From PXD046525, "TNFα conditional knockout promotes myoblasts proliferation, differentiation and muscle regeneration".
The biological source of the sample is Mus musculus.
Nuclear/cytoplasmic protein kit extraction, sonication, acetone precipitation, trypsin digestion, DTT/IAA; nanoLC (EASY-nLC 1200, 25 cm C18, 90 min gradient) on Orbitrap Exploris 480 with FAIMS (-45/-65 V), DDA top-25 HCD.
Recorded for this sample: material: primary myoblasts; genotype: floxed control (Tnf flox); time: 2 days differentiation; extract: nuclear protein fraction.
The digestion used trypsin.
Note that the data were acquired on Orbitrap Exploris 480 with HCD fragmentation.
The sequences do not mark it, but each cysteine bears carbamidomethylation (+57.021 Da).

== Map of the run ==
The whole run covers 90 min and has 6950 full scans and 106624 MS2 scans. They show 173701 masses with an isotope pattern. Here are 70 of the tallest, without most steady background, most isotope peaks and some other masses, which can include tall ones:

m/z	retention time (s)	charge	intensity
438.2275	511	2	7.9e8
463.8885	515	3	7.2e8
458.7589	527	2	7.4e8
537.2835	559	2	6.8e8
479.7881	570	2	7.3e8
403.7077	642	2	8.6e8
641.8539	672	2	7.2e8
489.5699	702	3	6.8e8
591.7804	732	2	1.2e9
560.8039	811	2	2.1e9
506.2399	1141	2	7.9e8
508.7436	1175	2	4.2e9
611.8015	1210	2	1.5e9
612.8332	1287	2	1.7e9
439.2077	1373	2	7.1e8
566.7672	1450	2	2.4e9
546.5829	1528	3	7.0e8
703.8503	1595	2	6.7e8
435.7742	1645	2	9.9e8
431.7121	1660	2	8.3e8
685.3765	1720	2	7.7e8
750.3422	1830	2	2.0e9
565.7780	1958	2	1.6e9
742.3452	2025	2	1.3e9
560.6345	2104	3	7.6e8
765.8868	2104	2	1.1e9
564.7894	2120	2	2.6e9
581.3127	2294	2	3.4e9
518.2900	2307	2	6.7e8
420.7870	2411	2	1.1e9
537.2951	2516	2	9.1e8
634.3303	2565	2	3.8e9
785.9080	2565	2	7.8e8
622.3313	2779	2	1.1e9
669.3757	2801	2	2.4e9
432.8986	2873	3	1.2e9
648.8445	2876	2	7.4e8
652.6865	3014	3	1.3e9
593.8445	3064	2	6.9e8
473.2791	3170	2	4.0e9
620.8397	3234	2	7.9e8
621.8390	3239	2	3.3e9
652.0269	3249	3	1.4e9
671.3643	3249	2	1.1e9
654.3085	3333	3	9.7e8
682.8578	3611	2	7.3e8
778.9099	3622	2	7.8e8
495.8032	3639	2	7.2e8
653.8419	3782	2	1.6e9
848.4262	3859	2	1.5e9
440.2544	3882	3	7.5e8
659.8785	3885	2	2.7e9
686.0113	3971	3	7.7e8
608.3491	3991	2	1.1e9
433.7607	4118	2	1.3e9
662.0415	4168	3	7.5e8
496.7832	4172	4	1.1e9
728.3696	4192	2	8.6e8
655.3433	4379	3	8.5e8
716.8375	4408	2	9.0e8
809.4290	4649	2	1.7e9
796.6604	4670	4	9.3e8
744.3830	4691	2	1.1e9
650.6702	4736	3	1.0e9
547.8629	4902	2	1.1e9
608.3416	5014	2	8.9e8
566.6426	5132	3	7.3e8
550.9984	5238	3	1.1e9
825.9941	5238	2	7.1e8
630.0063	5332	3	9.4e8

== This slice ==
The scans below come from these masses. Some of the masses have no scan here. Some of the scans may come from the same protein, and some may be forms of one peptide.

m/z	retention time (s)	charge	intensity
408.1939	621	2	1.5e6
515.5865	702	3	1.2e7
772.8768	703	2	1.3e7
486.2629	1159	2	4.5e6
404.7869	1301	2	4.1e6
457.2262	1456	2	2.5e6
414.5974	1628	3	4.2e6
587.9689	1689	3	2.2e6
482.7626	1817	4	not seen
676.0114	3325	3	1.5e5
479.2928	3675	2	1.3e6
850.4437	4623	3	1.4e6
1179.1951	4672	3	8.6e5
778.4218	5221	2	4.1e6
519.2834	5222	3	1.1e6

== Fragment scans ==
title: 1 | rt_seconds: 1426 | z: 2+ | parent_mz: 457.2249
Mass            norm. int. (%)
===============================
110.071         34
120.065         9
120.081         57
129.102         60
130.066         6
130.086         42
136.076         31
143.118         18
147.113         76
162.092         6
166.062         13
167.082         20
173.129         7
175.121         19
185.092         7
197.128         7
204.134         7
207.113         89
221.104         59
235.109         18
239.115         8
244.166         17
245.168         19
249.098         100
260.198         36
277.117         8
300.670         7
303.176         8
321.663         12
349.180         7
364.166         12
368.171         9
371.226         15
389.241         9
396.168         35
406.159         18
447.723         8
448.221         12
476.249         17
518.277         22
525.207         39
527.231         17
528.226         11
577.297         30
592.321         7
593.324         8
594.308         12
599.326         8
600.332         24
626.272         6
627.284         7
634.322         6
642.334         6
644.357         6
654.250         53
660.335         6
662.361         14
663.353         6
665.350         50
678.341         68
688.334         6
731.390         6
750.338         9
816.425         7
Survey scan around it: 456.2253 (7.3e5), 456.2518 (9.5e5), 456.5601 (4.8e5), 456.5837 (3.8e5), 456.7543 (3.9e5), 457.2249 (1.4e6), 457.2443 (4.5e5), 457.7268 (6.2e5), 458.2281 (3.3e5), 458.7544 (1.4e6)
Ranking:
1) [-17.0265]-QHFEEIK [99%]
From: Activator of 90 kDa heat shock protein ATPase homolog 2 (Ahsa2, Q8N9S3)
Annotated peaks: [(147.11, "y(1)"), (260.20, "y(2)"), (389.24, "y(3)"), (518.28, "y(4)"), (665.35, "y(5)"), (249.10, "b(2)"), (396.17, "b(3)"), (525.21, "b(4)"), (654.25, "b(5)"), (129.10, "y(1)-H2O"), (130.09, "y(1)-NH3"), (371.23, "y(3)-H2O"), (221.10, "a(2)"), (368.17, "a(3)"), (448.22, "precursor-H2O++"), (277.12, "int(FE)"), (406.16, "int(FEE)"), (110.07, "H immonium"), (120.08, "F immonium")]

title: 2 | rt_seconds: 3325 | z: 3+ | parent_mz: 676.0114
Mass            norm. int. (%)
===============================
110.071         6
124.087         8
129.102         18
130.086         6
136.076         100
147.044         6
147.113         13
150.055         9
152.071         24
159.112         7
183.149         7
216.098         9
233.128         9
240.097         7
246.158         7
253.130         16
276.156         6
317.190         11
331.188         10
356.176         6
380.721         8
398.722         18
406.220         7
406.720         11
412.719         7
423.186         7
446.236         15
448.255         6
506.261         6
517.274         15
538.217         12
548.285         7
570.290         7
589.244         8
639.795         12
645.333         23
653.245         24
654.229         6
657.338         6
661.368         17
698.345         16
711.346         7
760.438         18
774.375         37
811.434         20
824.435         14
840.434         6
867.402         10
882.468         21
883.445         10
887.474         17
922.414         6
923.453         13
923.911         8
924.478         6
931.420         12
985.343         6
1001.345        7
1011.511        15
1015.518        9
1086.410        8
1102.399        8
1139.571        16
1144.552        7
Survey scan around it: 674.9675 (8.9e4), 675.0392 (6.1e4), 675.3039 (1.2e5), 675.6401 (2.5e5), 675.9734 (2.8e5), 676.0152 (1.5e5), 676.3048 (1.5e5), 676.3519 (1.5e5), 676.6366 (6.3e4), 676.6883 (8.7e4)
Ranking:
1) KPQETNLAEQLEQAAEAR [99%]
From: ubiquitinyl hydrolase 1 (Usp28, Q8BZ53)
Annotated peaks: [(246.16, "y(2)"), (446.24, "y(4)"), (517.27, "y(5)"), (645.33, "y(6)"), (774.38, "y(7)"), (1015.52, "y(9)"), (1144.55, "y(10)"), (698.35, "b(6)"), (811.43, "b(7)"), (406.22, "b(7)++"), (882.47, "b(8)"), (1011.51, "b(9)"), (506.26, "b(9)++"), (1139.57, "b(10)"), (570.29, "b(10)++"), (233.13, "b(4)-H2O++")]

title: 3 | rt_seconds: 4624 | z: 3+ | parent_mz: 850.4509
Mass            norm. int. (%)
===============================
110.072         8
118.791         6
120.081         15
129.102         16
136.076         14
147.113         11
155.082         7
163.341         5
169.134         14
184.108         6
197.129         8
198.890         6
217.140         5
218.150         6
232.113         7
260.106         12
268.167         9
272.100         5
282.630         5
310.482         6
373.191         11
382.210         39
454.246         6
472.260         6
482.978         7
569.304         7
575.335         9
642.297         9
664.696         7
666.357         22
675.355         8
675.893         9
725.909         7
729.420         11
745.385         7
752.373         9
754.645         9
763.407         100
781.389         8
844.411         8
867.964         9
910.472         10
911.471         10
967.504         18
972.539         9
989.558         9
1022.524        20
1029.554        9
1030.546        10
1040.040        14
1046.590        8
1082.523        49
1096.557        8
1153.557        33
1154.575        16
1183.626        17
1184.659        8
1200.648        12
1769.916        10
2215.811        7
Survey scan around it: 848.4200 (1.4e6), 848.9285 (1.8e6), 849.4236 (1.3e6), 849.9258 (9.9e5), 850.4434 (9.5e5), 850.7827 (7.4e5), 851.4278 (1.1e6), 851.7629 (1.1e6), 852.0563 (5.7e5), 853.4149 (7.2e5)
Ranking:
1) QMLVPHGLLGPGPVAN[+0.9840]GFPPGGPGGPK [99%]
From: Serine/threonine-protein phosphatase 1 regulatory subunit 10 (Ppp1r10, Q80W00)
Annotated peaks: [(147.11, "y(1)"), (666.36, "y(8)"), (763.41, "y(9)"), (382.21, "y(9)++"), (910.47, "y(10)"), (967.50, "y(11)"), (1082.52, "y(12)"), (1153.56, "y(13)"), (675.36, "y(15)++"), (752.37, "y(17)++"), (260.11, "b(2)"), (373.19, "b(3)"), (472.26, "b(4)"), (569.30, "b(5)"), (989.56, "b(9)"), (1046.59, "b(10)"), (1200.65, "b(12)"), (1096.56, "b(23)++"), (129.10, "y(1)-H2O"), (454.25, "b(4)-H2O"), (745.39, "b(7)-H2O"), (972.54, "b(9)-NH3"), (1029.55, "b(10)-NH3"), (1183.63, "b(12)-NH3"), (725.91, "b(15)-NH3++"), (1769.92, "b(18)-NH3"), (232.11, "a(2)"), (155.08, "int(GP)"), (169.13, "int(VP-CO)"), (197.13, "int(VP)"), (268.17, "int(LGP)"), (110.07, "H immonium"), (120.08, "F immonium"), (911.47, "y(10) isotope")]

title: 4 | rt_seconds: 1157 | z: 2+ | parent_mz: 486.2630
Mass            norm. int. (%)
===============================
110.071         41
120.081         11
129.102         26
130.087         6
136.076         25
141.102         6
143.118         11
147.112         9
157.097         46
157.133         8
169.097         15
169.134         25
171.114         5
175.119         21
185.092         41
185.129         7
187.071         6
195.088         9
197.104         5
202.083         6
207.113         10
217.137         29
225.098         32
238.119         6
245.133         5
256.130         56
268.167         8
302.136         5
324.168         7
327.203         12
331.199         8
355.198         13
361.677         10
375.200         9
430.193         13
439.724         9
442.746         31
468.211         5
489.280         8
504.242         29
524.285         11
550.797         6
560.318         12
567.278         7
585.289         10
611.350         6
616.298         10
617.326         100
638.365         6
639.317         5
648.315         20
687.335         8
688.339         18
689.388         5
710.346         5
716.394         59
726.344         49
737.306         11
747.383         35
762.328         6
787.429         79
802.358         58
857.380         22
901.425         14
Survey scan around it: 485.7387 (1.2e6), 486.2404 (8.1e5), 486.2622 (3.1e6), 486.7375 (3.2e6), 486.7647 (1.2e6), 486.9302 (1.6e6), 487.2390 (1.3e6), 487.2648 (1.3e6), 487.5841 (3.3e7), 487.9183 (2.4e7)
Ranking:
1) SPAVLEAER [99%]
From: Activator of 90 kDa heat shock protein ATPase homolog 2 (Ahsa2, Q8N9S3)
Annotated peaks: [(175.12, "y(1)"), (375.20, "y(3)"), (504.24, "y(4)"), (617.33, "y(5)"), (716.39, "y(6)"), (787.43, "y(7)"), (442.75, "y(8)++"), (185.09, "b(2)"), (256.13, "b(3)"), (355.20, "b(4)"), (238.12, "b(3)-H2O"), (157.10, "a(2)"), (327.20, "a(4)"), (141.10, "int(PA-CO)"), (143.12, "int(AV-CO)"), (169.10, "int(PA)"), (171.11, "int(AV)"), (268.17, "int(PAV)")]

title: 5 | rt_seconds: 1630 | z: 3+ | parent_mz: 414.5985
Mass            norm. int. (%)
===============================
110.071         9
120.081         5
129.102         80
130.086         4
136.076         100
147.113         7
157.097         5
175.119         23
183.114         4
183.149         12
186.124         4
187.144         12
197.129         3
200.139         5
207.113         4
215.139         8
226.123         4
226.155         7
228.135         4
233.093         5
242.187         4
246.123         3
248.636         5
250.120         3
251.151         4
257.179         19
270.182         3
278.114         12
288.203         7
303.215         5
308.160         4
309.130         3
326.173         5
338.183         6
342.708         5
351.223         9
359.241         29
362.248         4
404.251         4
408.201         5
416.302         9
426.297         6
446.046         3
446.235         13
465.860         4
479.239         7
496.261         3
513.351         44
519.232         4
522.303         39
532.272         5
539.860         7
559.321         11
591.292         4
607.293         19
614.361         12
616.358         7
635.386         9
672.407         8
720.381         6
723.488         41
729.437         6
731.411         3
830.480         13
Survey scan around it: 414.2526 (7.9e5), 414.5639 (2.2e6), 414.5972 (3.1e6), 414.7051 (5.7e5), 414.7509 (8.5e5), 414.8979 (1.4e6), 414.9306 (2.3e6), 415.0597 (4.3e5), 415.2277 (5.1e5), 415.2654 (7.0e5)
Ranking:
1) YNLKPIPLKR [99%]
From: Serine/threonine-protein phosphatase 1 regulatory subunit 10 (Ppp1r10, Q80W00)
Annotated peaks: [(175.12, "y(1)"), (303.22, "y(2)"), (416.30, "y(3)"), (513.35, "y(4)"), (257.18, "y(4)++"), (723.49, "y(6)"), (362.25, "y(6)++"), (426.30, "y(7)++"), (539.86, "y(9)++"), (278.11, "b(2)"), (729.44, "b(6)"), (200.14, "y(3)-NH3++"), (250.12, "a(2)"), (136.08, "Y immonium")]
Apparently also in the isolation window: GGGHVAQIYAIR, charge 3, m/z 414.56; its peaks: y(2) 288.20, b(4) 309.13, y(3) 359.24, b(5) 408.20, b(6) 479.24, y(4) 522.30, b(7) 607.29, y(5) 635.39, b(8) 720.38

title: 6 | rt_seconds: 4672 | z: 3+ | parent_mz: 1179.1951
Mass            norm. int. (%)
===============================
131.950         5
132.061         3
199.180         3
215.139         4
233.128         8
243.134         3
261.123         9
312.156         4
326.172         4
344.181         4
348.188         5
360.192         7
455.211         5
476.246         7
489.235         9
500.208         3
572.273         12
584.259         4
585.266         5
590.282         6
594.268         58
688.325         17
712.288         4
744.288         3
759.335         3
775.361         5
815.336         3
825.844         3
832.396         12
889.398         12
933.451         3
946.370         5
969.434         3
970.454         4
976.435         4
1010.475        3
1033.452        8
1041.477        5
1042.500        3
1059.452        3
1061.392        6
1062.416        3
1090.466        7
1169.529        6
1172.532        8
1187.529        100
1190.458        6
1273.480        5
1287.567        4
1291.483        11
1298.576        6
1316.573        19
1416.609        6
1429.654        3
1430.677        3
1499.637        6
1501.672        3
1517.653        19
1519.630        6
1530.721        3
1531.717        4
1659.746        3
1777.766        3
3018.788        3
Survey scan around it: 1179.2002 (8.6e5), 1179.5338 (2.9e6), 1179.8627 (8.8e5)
Ranking:
1) LIPLDEECAMDETPYVETLEPGGSGGSPDGAGGSK [99%]
From: Serine/threonine-protein phosphatase 1 regulatory subunit 10 (Ppp1r10, Q80W00)
Annotated peaks: [(348.19, "y(4)"), (476.25, "y(6)"), (688.33, "y(8)"), (775.36, "y(9)"), (889.40, "y(11)"), (976.44, "y(12)"), (1033.45, "y(13)"), (1090.47, "y(14)"), (1187.53, "y(15)"), (594.27, "y(15)++"), (1316.57, "y(16)"), (1429.65, "y(17)"), (1659.75, "y(19)"), (970.45, "b(8)"), (1172.53, "b(10)"), (1287.57, "b(11)"), (1416.61, "b(12)"), (1517.65, "b(13)"), (1777.77, "b(15)"), (1169.53, "y(15)-H2O"), (585.27, "y(15)-H2O++"), (1499.64, "b(13)-H2O"), (199.18, "a(2)"), (215.14, "int(TL)"), (233.13, "int(PY-CO)"), (243.13, "int(LE)"), (261.12, "int(PY)"), (326.17, "int(PLD)"), (344.18, "int(ETL)"), (360.19, "int(PYV)"), (455.21, "int(PLDE)"), (489.24, "int(PYVE)"), (584.26, "int(PLDEE)"), (590.28, "int(PYVET)"), (744.29, "int(PLDEEC)")]

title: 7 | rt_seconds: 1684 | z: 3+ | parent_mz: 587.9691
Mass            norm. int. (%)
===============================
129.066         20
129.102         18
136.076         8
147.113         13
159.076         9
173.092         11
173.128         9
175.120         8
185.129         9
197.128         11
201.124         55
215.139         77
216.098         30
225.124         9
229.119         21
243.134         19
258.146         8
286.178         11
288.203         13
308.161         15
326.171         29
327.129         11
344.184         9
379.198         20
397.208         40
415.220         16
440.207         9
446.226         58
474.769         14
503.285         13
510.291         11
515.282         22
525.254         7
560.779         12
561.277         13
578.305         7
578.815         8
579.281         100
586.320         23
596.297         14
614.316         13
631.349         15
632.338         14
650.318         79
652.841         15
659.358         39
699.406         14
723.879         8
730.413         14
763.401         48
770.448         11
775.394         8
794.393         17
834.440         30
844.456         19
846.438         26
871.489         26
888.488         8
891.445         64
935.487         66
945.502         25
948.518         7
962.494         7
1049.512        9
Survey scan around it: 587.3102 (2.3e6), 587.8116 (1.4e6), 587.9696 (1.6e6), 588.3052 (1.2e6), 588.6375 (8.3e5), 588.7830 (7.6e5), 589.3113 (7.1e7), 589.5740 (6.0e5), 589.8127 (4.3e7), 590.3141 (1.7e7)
Ranking:
1) GAESILAASAPPQHQER [99%]
From: Ataxin-2-like protein (Atxn2l, Q7TQH0)
Annotated peaks: [(175.12, "y(1)"), (794.39, "y(6)"), (891.45, "y(7)"), (446.23, "y(7)++"), (1049.51, "y(9)"), (525.25, "y(9)++"), (560.78, "y(10)++"), (596.30, "y(11)++"), (652.84, "y(12)++"), (129.07, "b(2)"), (327.13, "b(4)-H2O"), (561.28, "y(10)++ isotope")]

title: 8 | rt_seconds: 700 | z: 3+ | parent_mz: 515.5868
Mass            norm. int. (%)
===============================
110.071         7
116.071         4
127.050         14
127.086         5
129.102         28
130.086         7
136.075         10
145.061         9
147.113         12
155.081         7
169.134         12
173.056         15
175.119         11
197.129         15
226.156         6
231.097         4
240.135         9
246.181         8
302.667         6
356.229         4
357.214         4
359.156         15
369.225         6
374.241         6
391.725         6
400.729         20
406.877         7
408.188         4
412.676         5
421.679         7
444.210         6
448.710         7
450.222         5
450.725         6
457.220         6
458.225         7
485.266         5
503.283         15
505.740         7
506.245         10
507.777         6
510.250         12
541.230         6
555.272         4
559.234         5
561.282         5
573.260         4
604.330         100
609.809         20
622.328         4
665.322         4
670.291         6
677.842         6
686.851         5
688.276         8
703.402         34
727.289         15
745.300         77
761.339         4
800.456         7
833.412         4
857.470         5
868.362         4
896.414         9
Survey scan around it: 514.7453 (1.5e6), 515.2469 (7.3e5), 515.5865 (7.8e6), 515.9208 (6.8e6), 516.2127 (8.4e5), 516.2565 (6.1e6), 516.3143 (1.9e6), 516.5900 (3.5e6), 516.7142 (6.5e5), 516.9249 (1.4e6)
Ranking:
1) GDEKEEGPVTEQVK [99%]
From: Ataxin-2-like protein (Atxn2l, Q7TQH0)
Annotated peaks: [(147.11, "y(1)"), (246.18, "y(2)"), (374.24, "y(3)"), (503.28, "y(4)"), (604.33, "y(5)"), (302.67, "y(5)++"), (703.40, "y(6)"), (800.46, "y(7)"), (400.73, "y(7)++"), (857.47, "y(8)"), (622.33, "y(11)++"), (686.85, "y(12)++"), (173.06, "b(2)"), (559.23, "b(5)"), (688.28, "b(6)"), (745.30, "b(7)"), (421.68, "b(8)++"), (129.10, "y(1)-H2O"), (130.09, "y(1)-NH3"), (356.23, "y(3)-H2O"), (357.21, "y(3)-NH3"), (485.27, "y(4)-H2O"), (391.73, "y(7)-H2O++"), (677.84, "y(12)-H2O++"), (541.23, "b(5)-H2O"), (727.29, "b(7)-H2O"), (412.68, "b(8)-H2O++"), (145.06, "a(2)"), (127.09, "int(GP-CO)"), (155.08, "int(GP)"), (169.13, "int(PV-CO)"), (197.13, "int(PV)"), (231.10, "int(TE)"), (359.16, "int(TEQ)"), (444.21, "int(KEEG)"), (458.23, "int(VTEQ)")]

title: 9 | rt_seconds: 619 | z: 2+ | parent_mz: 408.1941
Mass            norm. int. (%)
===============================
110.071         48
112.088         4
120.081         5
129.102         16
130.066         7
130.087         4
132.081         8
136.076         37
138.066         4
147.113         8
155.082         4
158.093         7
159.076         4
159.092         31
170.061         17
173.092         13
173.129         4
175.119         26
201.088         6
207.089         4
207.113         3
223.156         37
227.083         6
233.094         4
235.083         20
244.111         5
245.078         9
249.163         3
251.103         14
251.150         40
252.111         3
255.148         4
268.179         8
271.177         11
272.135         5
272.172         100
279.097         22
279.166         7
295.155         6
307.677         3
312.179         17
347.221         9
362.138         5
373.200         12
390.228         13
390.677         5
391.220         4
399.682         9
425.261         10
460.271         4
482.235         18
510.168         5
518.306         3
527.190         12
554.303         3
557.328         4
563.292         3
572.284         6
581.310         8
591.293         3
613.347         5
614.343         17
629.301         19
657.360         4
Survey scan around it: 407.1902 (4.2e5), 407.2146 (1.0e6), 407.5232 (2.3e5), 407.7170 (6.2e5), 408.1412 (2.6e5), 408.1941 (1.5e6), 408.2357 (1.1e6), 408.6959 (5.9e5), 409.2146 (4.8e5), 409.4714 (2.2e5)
Ranking:
1) WGQGDPR [95%]
From: Activator of 90 kDa heat shock protein ATPase homolog 2 (Ahsa2, Q8N9S3)
Annotated peaks: [(175.12, "y(1)"), (272.17, "y(2)"), (572.28, "y(5)"), (629.30, "y(6)"), (244.11, "b(2)"), (158.09, "y(1)-NH3"), (255.15, "y(2)-NH3"), (527.19, "b(5)-NH3"), (399.68, "precursor-NH3++"), (112.09, "R-NH3 immonium"), (159.09, "W immonium")]

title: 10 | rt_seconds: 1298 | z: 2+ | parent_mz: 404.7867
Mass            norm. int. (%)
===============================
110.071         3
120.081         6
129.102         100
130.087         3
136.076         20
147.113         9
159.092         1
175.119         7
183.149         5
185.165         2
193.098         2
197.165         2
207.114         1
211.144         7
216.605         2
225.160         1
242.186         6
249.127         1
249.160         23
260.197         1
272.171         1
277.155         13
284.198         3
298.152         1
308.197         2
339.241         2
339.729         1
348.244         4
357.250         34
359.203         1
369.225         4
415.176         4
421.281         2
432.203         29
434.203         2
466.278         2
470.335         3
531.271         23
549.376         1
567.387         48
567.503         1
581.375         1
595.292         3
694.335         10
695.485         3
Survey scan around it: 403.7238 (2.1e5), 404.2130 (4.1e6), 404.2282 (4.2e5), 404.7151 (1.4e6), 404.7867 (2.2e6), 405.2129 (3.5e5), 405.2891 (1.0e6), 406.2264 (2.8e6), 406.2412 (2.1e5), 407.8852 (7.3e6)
Ranking:
1) IKPLPIK [50%]
2) LKPIPLK [50%]
From: Serine/threonine-protein phosphatase 1 regulatory subunit 10 (Ppp1r10, Q80W00) (or a close relative)
Annotated peaks (first sequence): [(147.11, "y(1)"), (260.20, "y(2)"), (357.25, "y(3)"), (470.34, "y(4)"), (567.39, "y(5)"), (284.20, "y(5)++"), (695.49, "y(6)"), (348.24, "y(6)++"), (242.19, "b(2)"), (339.24, "b(3)"), (549.38, "b(5)"), (129.10, "y(1)-H2O"), (130.09, "y(1)-NH3"), (339.73, "y(6)-NH3++"), (225.16, "b(2)-NH3"), (308.20, "int(PLP)"), (421.28, "int(PLPI)")]

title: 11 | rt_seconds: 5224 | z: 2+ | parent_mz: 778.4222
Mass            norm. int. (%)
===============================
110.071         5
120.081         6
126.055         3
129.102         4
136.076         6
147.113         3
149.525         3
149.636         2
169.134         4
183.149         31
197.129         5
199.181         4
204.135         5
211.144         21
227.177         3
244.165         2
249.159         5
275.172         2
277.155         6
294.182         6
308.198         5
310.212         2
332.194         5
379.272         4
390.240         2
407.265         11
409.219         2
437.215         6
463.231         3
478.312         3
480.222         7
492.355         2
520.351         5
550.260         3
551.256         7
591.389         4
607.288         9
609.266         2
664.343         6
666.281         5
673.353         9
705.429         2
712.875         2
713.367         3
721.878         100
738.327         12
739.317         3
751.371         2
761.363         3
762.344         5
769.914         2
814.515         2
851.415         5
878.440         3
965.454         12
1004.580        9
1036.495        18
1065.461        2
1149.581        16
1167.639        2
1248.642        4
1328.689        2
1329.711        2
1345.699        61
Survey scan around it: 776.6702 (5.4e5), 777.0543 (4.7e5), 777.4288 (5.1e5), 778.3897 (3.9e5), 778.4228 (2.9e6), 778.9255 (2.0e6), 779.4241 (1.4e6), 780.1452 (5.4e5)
Ranking:
1) LPPVLANLMGSMGAGK [99%]
From: Serine/threonine-protein phosphatase 1 regulatory subunit 10 (Ppp1r10, Q80W00)
Annotated peaks: [(147.11, "y(1)"), (204.14, "y(2)"), (275.17, "y(3)"), (332.19, "y(4)"), (463.23, "y(5)"), (550.26, "y(6)"), (607.29, "y(7)"), (738.33, "y(8)"), (851.42, "y(9)"), (965.45, "y(10)"), (1036.50, "y(11)"), (1149.58, "y(12)"), (1248.64, "y(13)"), (1345.70, "y(14)"), (673.35, "y(14)++"), (721.88, "y(15)++"), (211.14, "b(2)"), (308.20, "b(3)"), (407.27, "b(4)"), (520.35, "b(5)"), (591.39, "b(6)"), (705.43, "b(7)"), (129.10, "y(1)-H2O"), (664.34, "y(14)-H2O++"), (712.88, "y(15)-H2O++"), (713.37, "y(15)-NH3++"), (183.15, "a(2)"), (379.27, "a(4)"), (492.36, "a(5)"), (769.91, "precursor-NH3++"), (169.13, "int(PV-CO)"), (197.13, "int(PV)"), (294.18, "int(PPV)"), (310.21, "int(PVL)")]

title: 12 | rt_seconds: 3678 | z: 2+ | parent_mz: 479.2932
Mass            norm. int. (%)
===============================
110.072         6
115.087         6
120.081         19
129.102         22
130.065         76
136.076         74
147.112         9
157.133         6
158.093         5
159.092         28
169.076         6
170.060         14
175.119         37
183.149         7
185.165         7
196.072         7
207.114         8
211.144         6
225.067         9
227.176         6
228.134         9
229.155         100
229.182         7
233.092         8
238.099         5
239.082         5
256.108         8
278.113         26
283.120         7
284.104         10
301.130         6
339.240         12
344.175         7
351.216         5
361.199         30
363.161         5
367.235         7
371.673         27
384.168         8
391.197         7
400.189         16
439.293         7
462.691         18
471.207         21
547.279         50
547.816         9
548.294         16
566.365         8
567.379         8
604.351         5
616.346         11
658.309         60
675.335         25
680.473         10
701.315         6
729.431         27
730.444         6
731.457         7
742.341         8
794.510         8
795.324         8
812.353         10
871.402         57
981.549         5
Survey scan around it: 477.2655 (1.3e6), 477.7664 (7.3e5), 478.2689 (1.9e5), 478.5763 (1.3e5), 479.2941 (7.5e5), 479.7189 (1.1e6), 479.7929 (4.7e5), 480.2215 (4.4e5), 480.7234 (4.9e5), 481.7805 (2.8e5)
Against scan 5, the neutral mass is about 284.20 Da lighter. Shared peaks include that scan's b(2) and b(6). Moved by the same mass: that scan's y(4) to 229.16 (y(2) here), y(6) to 439.29 (y(4) here).
Ranking:
1) YNLKPIPL [99%]
From: Serine/threonine-protein phosphatase 1 regulatory subunit 10 (Ppp1r10, Q80W00)
Annotated peaks: [(229.16, "y(2)"), (439.29, "y(4)"), (567.38, "y(5)"), (680.47, "y(6)"), (794.51, "y(7)"), (278.11, "b(2)"), (391.20, "b(3)"), (616.35, "b(5)"), (729.43, "b(6)"), (211.14, "y(2)-H2O"), (339.24, "int(LKP)"), (136.08, "Y immonium")]

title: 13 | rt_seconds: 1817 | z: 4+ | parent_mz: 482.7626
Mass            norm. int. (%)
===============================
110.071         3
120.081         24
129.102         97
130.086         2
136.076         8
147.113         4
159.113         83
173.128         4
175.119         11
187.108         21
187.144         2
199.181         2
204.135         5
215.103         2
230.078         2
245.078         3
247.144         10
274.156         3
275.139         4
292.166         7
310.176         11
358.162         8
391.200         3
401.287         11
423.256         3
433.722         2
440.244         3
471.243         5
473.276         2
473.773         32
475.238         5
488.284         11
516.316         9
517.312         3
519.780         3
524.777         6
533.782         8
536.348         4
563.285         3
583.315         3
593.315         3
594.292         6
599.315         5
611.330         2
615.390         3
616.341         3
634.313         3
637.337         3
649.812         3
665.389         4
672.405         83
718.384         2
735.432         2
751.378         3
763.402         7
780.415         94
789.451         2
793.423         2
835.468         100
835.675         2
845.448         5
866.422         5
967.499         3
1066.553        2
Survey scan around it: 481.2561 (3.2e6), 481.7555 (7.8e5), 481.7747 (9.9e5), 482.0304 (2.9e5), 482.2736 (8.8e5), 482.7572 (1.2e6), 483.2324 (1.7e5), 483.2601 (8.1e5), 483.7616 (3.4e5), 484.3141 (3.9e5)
Ranking:
1) VKHEVSGETVVFQGGGLGK [99%]
From: Proteasome adapter and scaffold protein ECM29 (Ecpas, Q6PDI5)
Annotated peaks: [(147.11, "y(1)"), (204.14, "y(2)"), (159.11, "y(3)++"), (488.28, "y(6)"), (616.34, "y(7)"), (763.40, "y(8)"), (433.72, "b(8)++"), (1066.55, "b(10)"), (533.78, "b(10)++"), (583.32, "b(11)++"), (129.10, "y(1)-H2O"), (130.09, "y(1)-NH3"), (187.11, "y(2)-NH3"), (599.32, "y(7)-NH3"), (845.45, "y(9)-NH3"), (475.24, "b(9)-H2O++"), (524.78, "b(10)-H2O++"), (110.07, "H immonium"), (120.08, "F immonium")]
Apparently also in the isolation window: KYGVDLIR, charge 2, m/z 482.29; its peaks: y(1) 175.12, b(2) 292.17, y(3) 401.29, y(4) 516.32, b(5) 563.29, y(6) 672.41, b(7) 789.45, y(7) 835.47

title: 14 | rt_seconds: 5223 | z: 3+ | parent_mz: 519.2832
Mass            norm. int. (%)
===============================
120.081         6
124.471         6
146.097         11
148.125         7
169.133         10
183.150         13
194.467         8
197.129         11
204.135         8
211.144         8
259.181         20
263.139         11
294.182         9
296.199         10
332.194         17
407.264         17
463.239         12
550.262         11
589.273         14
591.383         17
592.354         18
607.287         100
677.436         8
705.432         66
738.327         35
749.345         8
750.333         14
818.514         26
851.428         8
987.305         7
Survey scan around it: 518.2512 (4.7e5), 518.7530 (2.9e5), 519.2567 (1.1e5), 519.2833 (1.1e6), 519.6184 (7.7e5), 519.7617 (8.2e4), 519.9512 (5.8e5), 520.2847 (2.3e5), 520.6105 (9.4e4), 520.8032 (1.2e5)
The same neutral mass as scan 11, in a different charge state and at about the same time. Recurring here: scan 11's b(7), y(2), y(4), y(5), y(6), y(7), y(8) and y(9).
Ranking:
1) LPPVLANLMGSMGAGK [99%]
From: Serine/threonine-protein phosphatase 1 regulatory subunit 10 (Ppp1r10, Q80W00)
Annotated peaks: [(204.14, "y(2)"), (332.19, "y(4)"), (463.24, "y(5)"), (550.26, "y(6)"), (607.29, "y(7)"), (738.33, "y(8)"), (851.43, "y(9)"), (211.14, "b(2)"), (407.26, "b(4)"), (591.38, "b(6)"), (705.43, "b(7)"), (818.51, "b(8)"), (589.27, "y(7)-H2O"), (183.15, "a(2)"), (677.44, "a(7)"), (169.13, "int(PV-CO)"), (197.13, "int(PV)"), (294.18, "int(PPV)")]

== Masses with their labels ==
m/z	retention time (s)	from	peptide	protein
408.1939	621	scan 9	WGQGDPR	Ahsa2
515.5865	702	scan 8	GDEKEEGPVTEQVK	Atxn2l
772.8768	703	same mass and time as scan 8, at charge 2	GDEKEEGPVTEQVK	Atxn2l
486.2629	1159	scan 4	SPAVLEAER	Ahsa2
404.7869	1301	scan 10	IKPLPIK (I or L uncertain)	Ppp1r10 (or a close relative)
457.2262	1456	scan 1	[-17.0265]-QHFEEIK	Ahsa2
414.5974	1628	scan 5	YNLKPIPLKR	Ppp1r10
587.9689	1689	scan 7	GAESILAASAPPQHQER	Atxn2l
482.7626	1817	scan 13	VKHEVSGETVVFQGGGLGK	Ecpas
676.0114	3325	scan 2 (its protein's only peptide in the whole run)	KPQETNLAEQLEQAAEAR	Usp28 (rests on one peptide)
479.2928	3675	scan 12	YNLKPIPL	Ppp1r10
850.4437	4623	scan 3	QMLVPHGLLGPGPVAN[+0.9840]GFPPGGPGGPK	Ppp1r10
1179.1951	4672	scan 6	LIPLDEECAMDETPYVETLEPGGSGGSPDGAGGSK	Ppp1r10
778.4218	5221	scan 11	LPPVLANLMGSMGAGK	Ppp1r10
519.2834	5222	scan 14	LPPVLANLMGSMGAGK	Ppp1r10

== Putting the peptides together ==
- Scans 1, 4 and 9: 3 peptides of Activator of 90 kDa heat shock protein ATPase homolog 2 (Ahsa2, Q8N9S3). These scans cover residues 4-10, 231-239 and 315-321 of its 331 residues.
- Scans 3, 5, 6, 10, 11, 12 and 14: 6 peptides of Serine/threonine-protein phosphatase 1 regulatory subunit 10 (Ppp1r10, Q80W00). These scans cover residues 236-245, 519-569 and 612-638 of its 888 residues. 1 of the peptides could also come from a close relative.
- Scans 7 and 8: 2 peptides of Ataxin-2-like protein (Atxn2l, Q7TQH0). These scans cover residues 72-88 and 645-658 of its 1049 residues.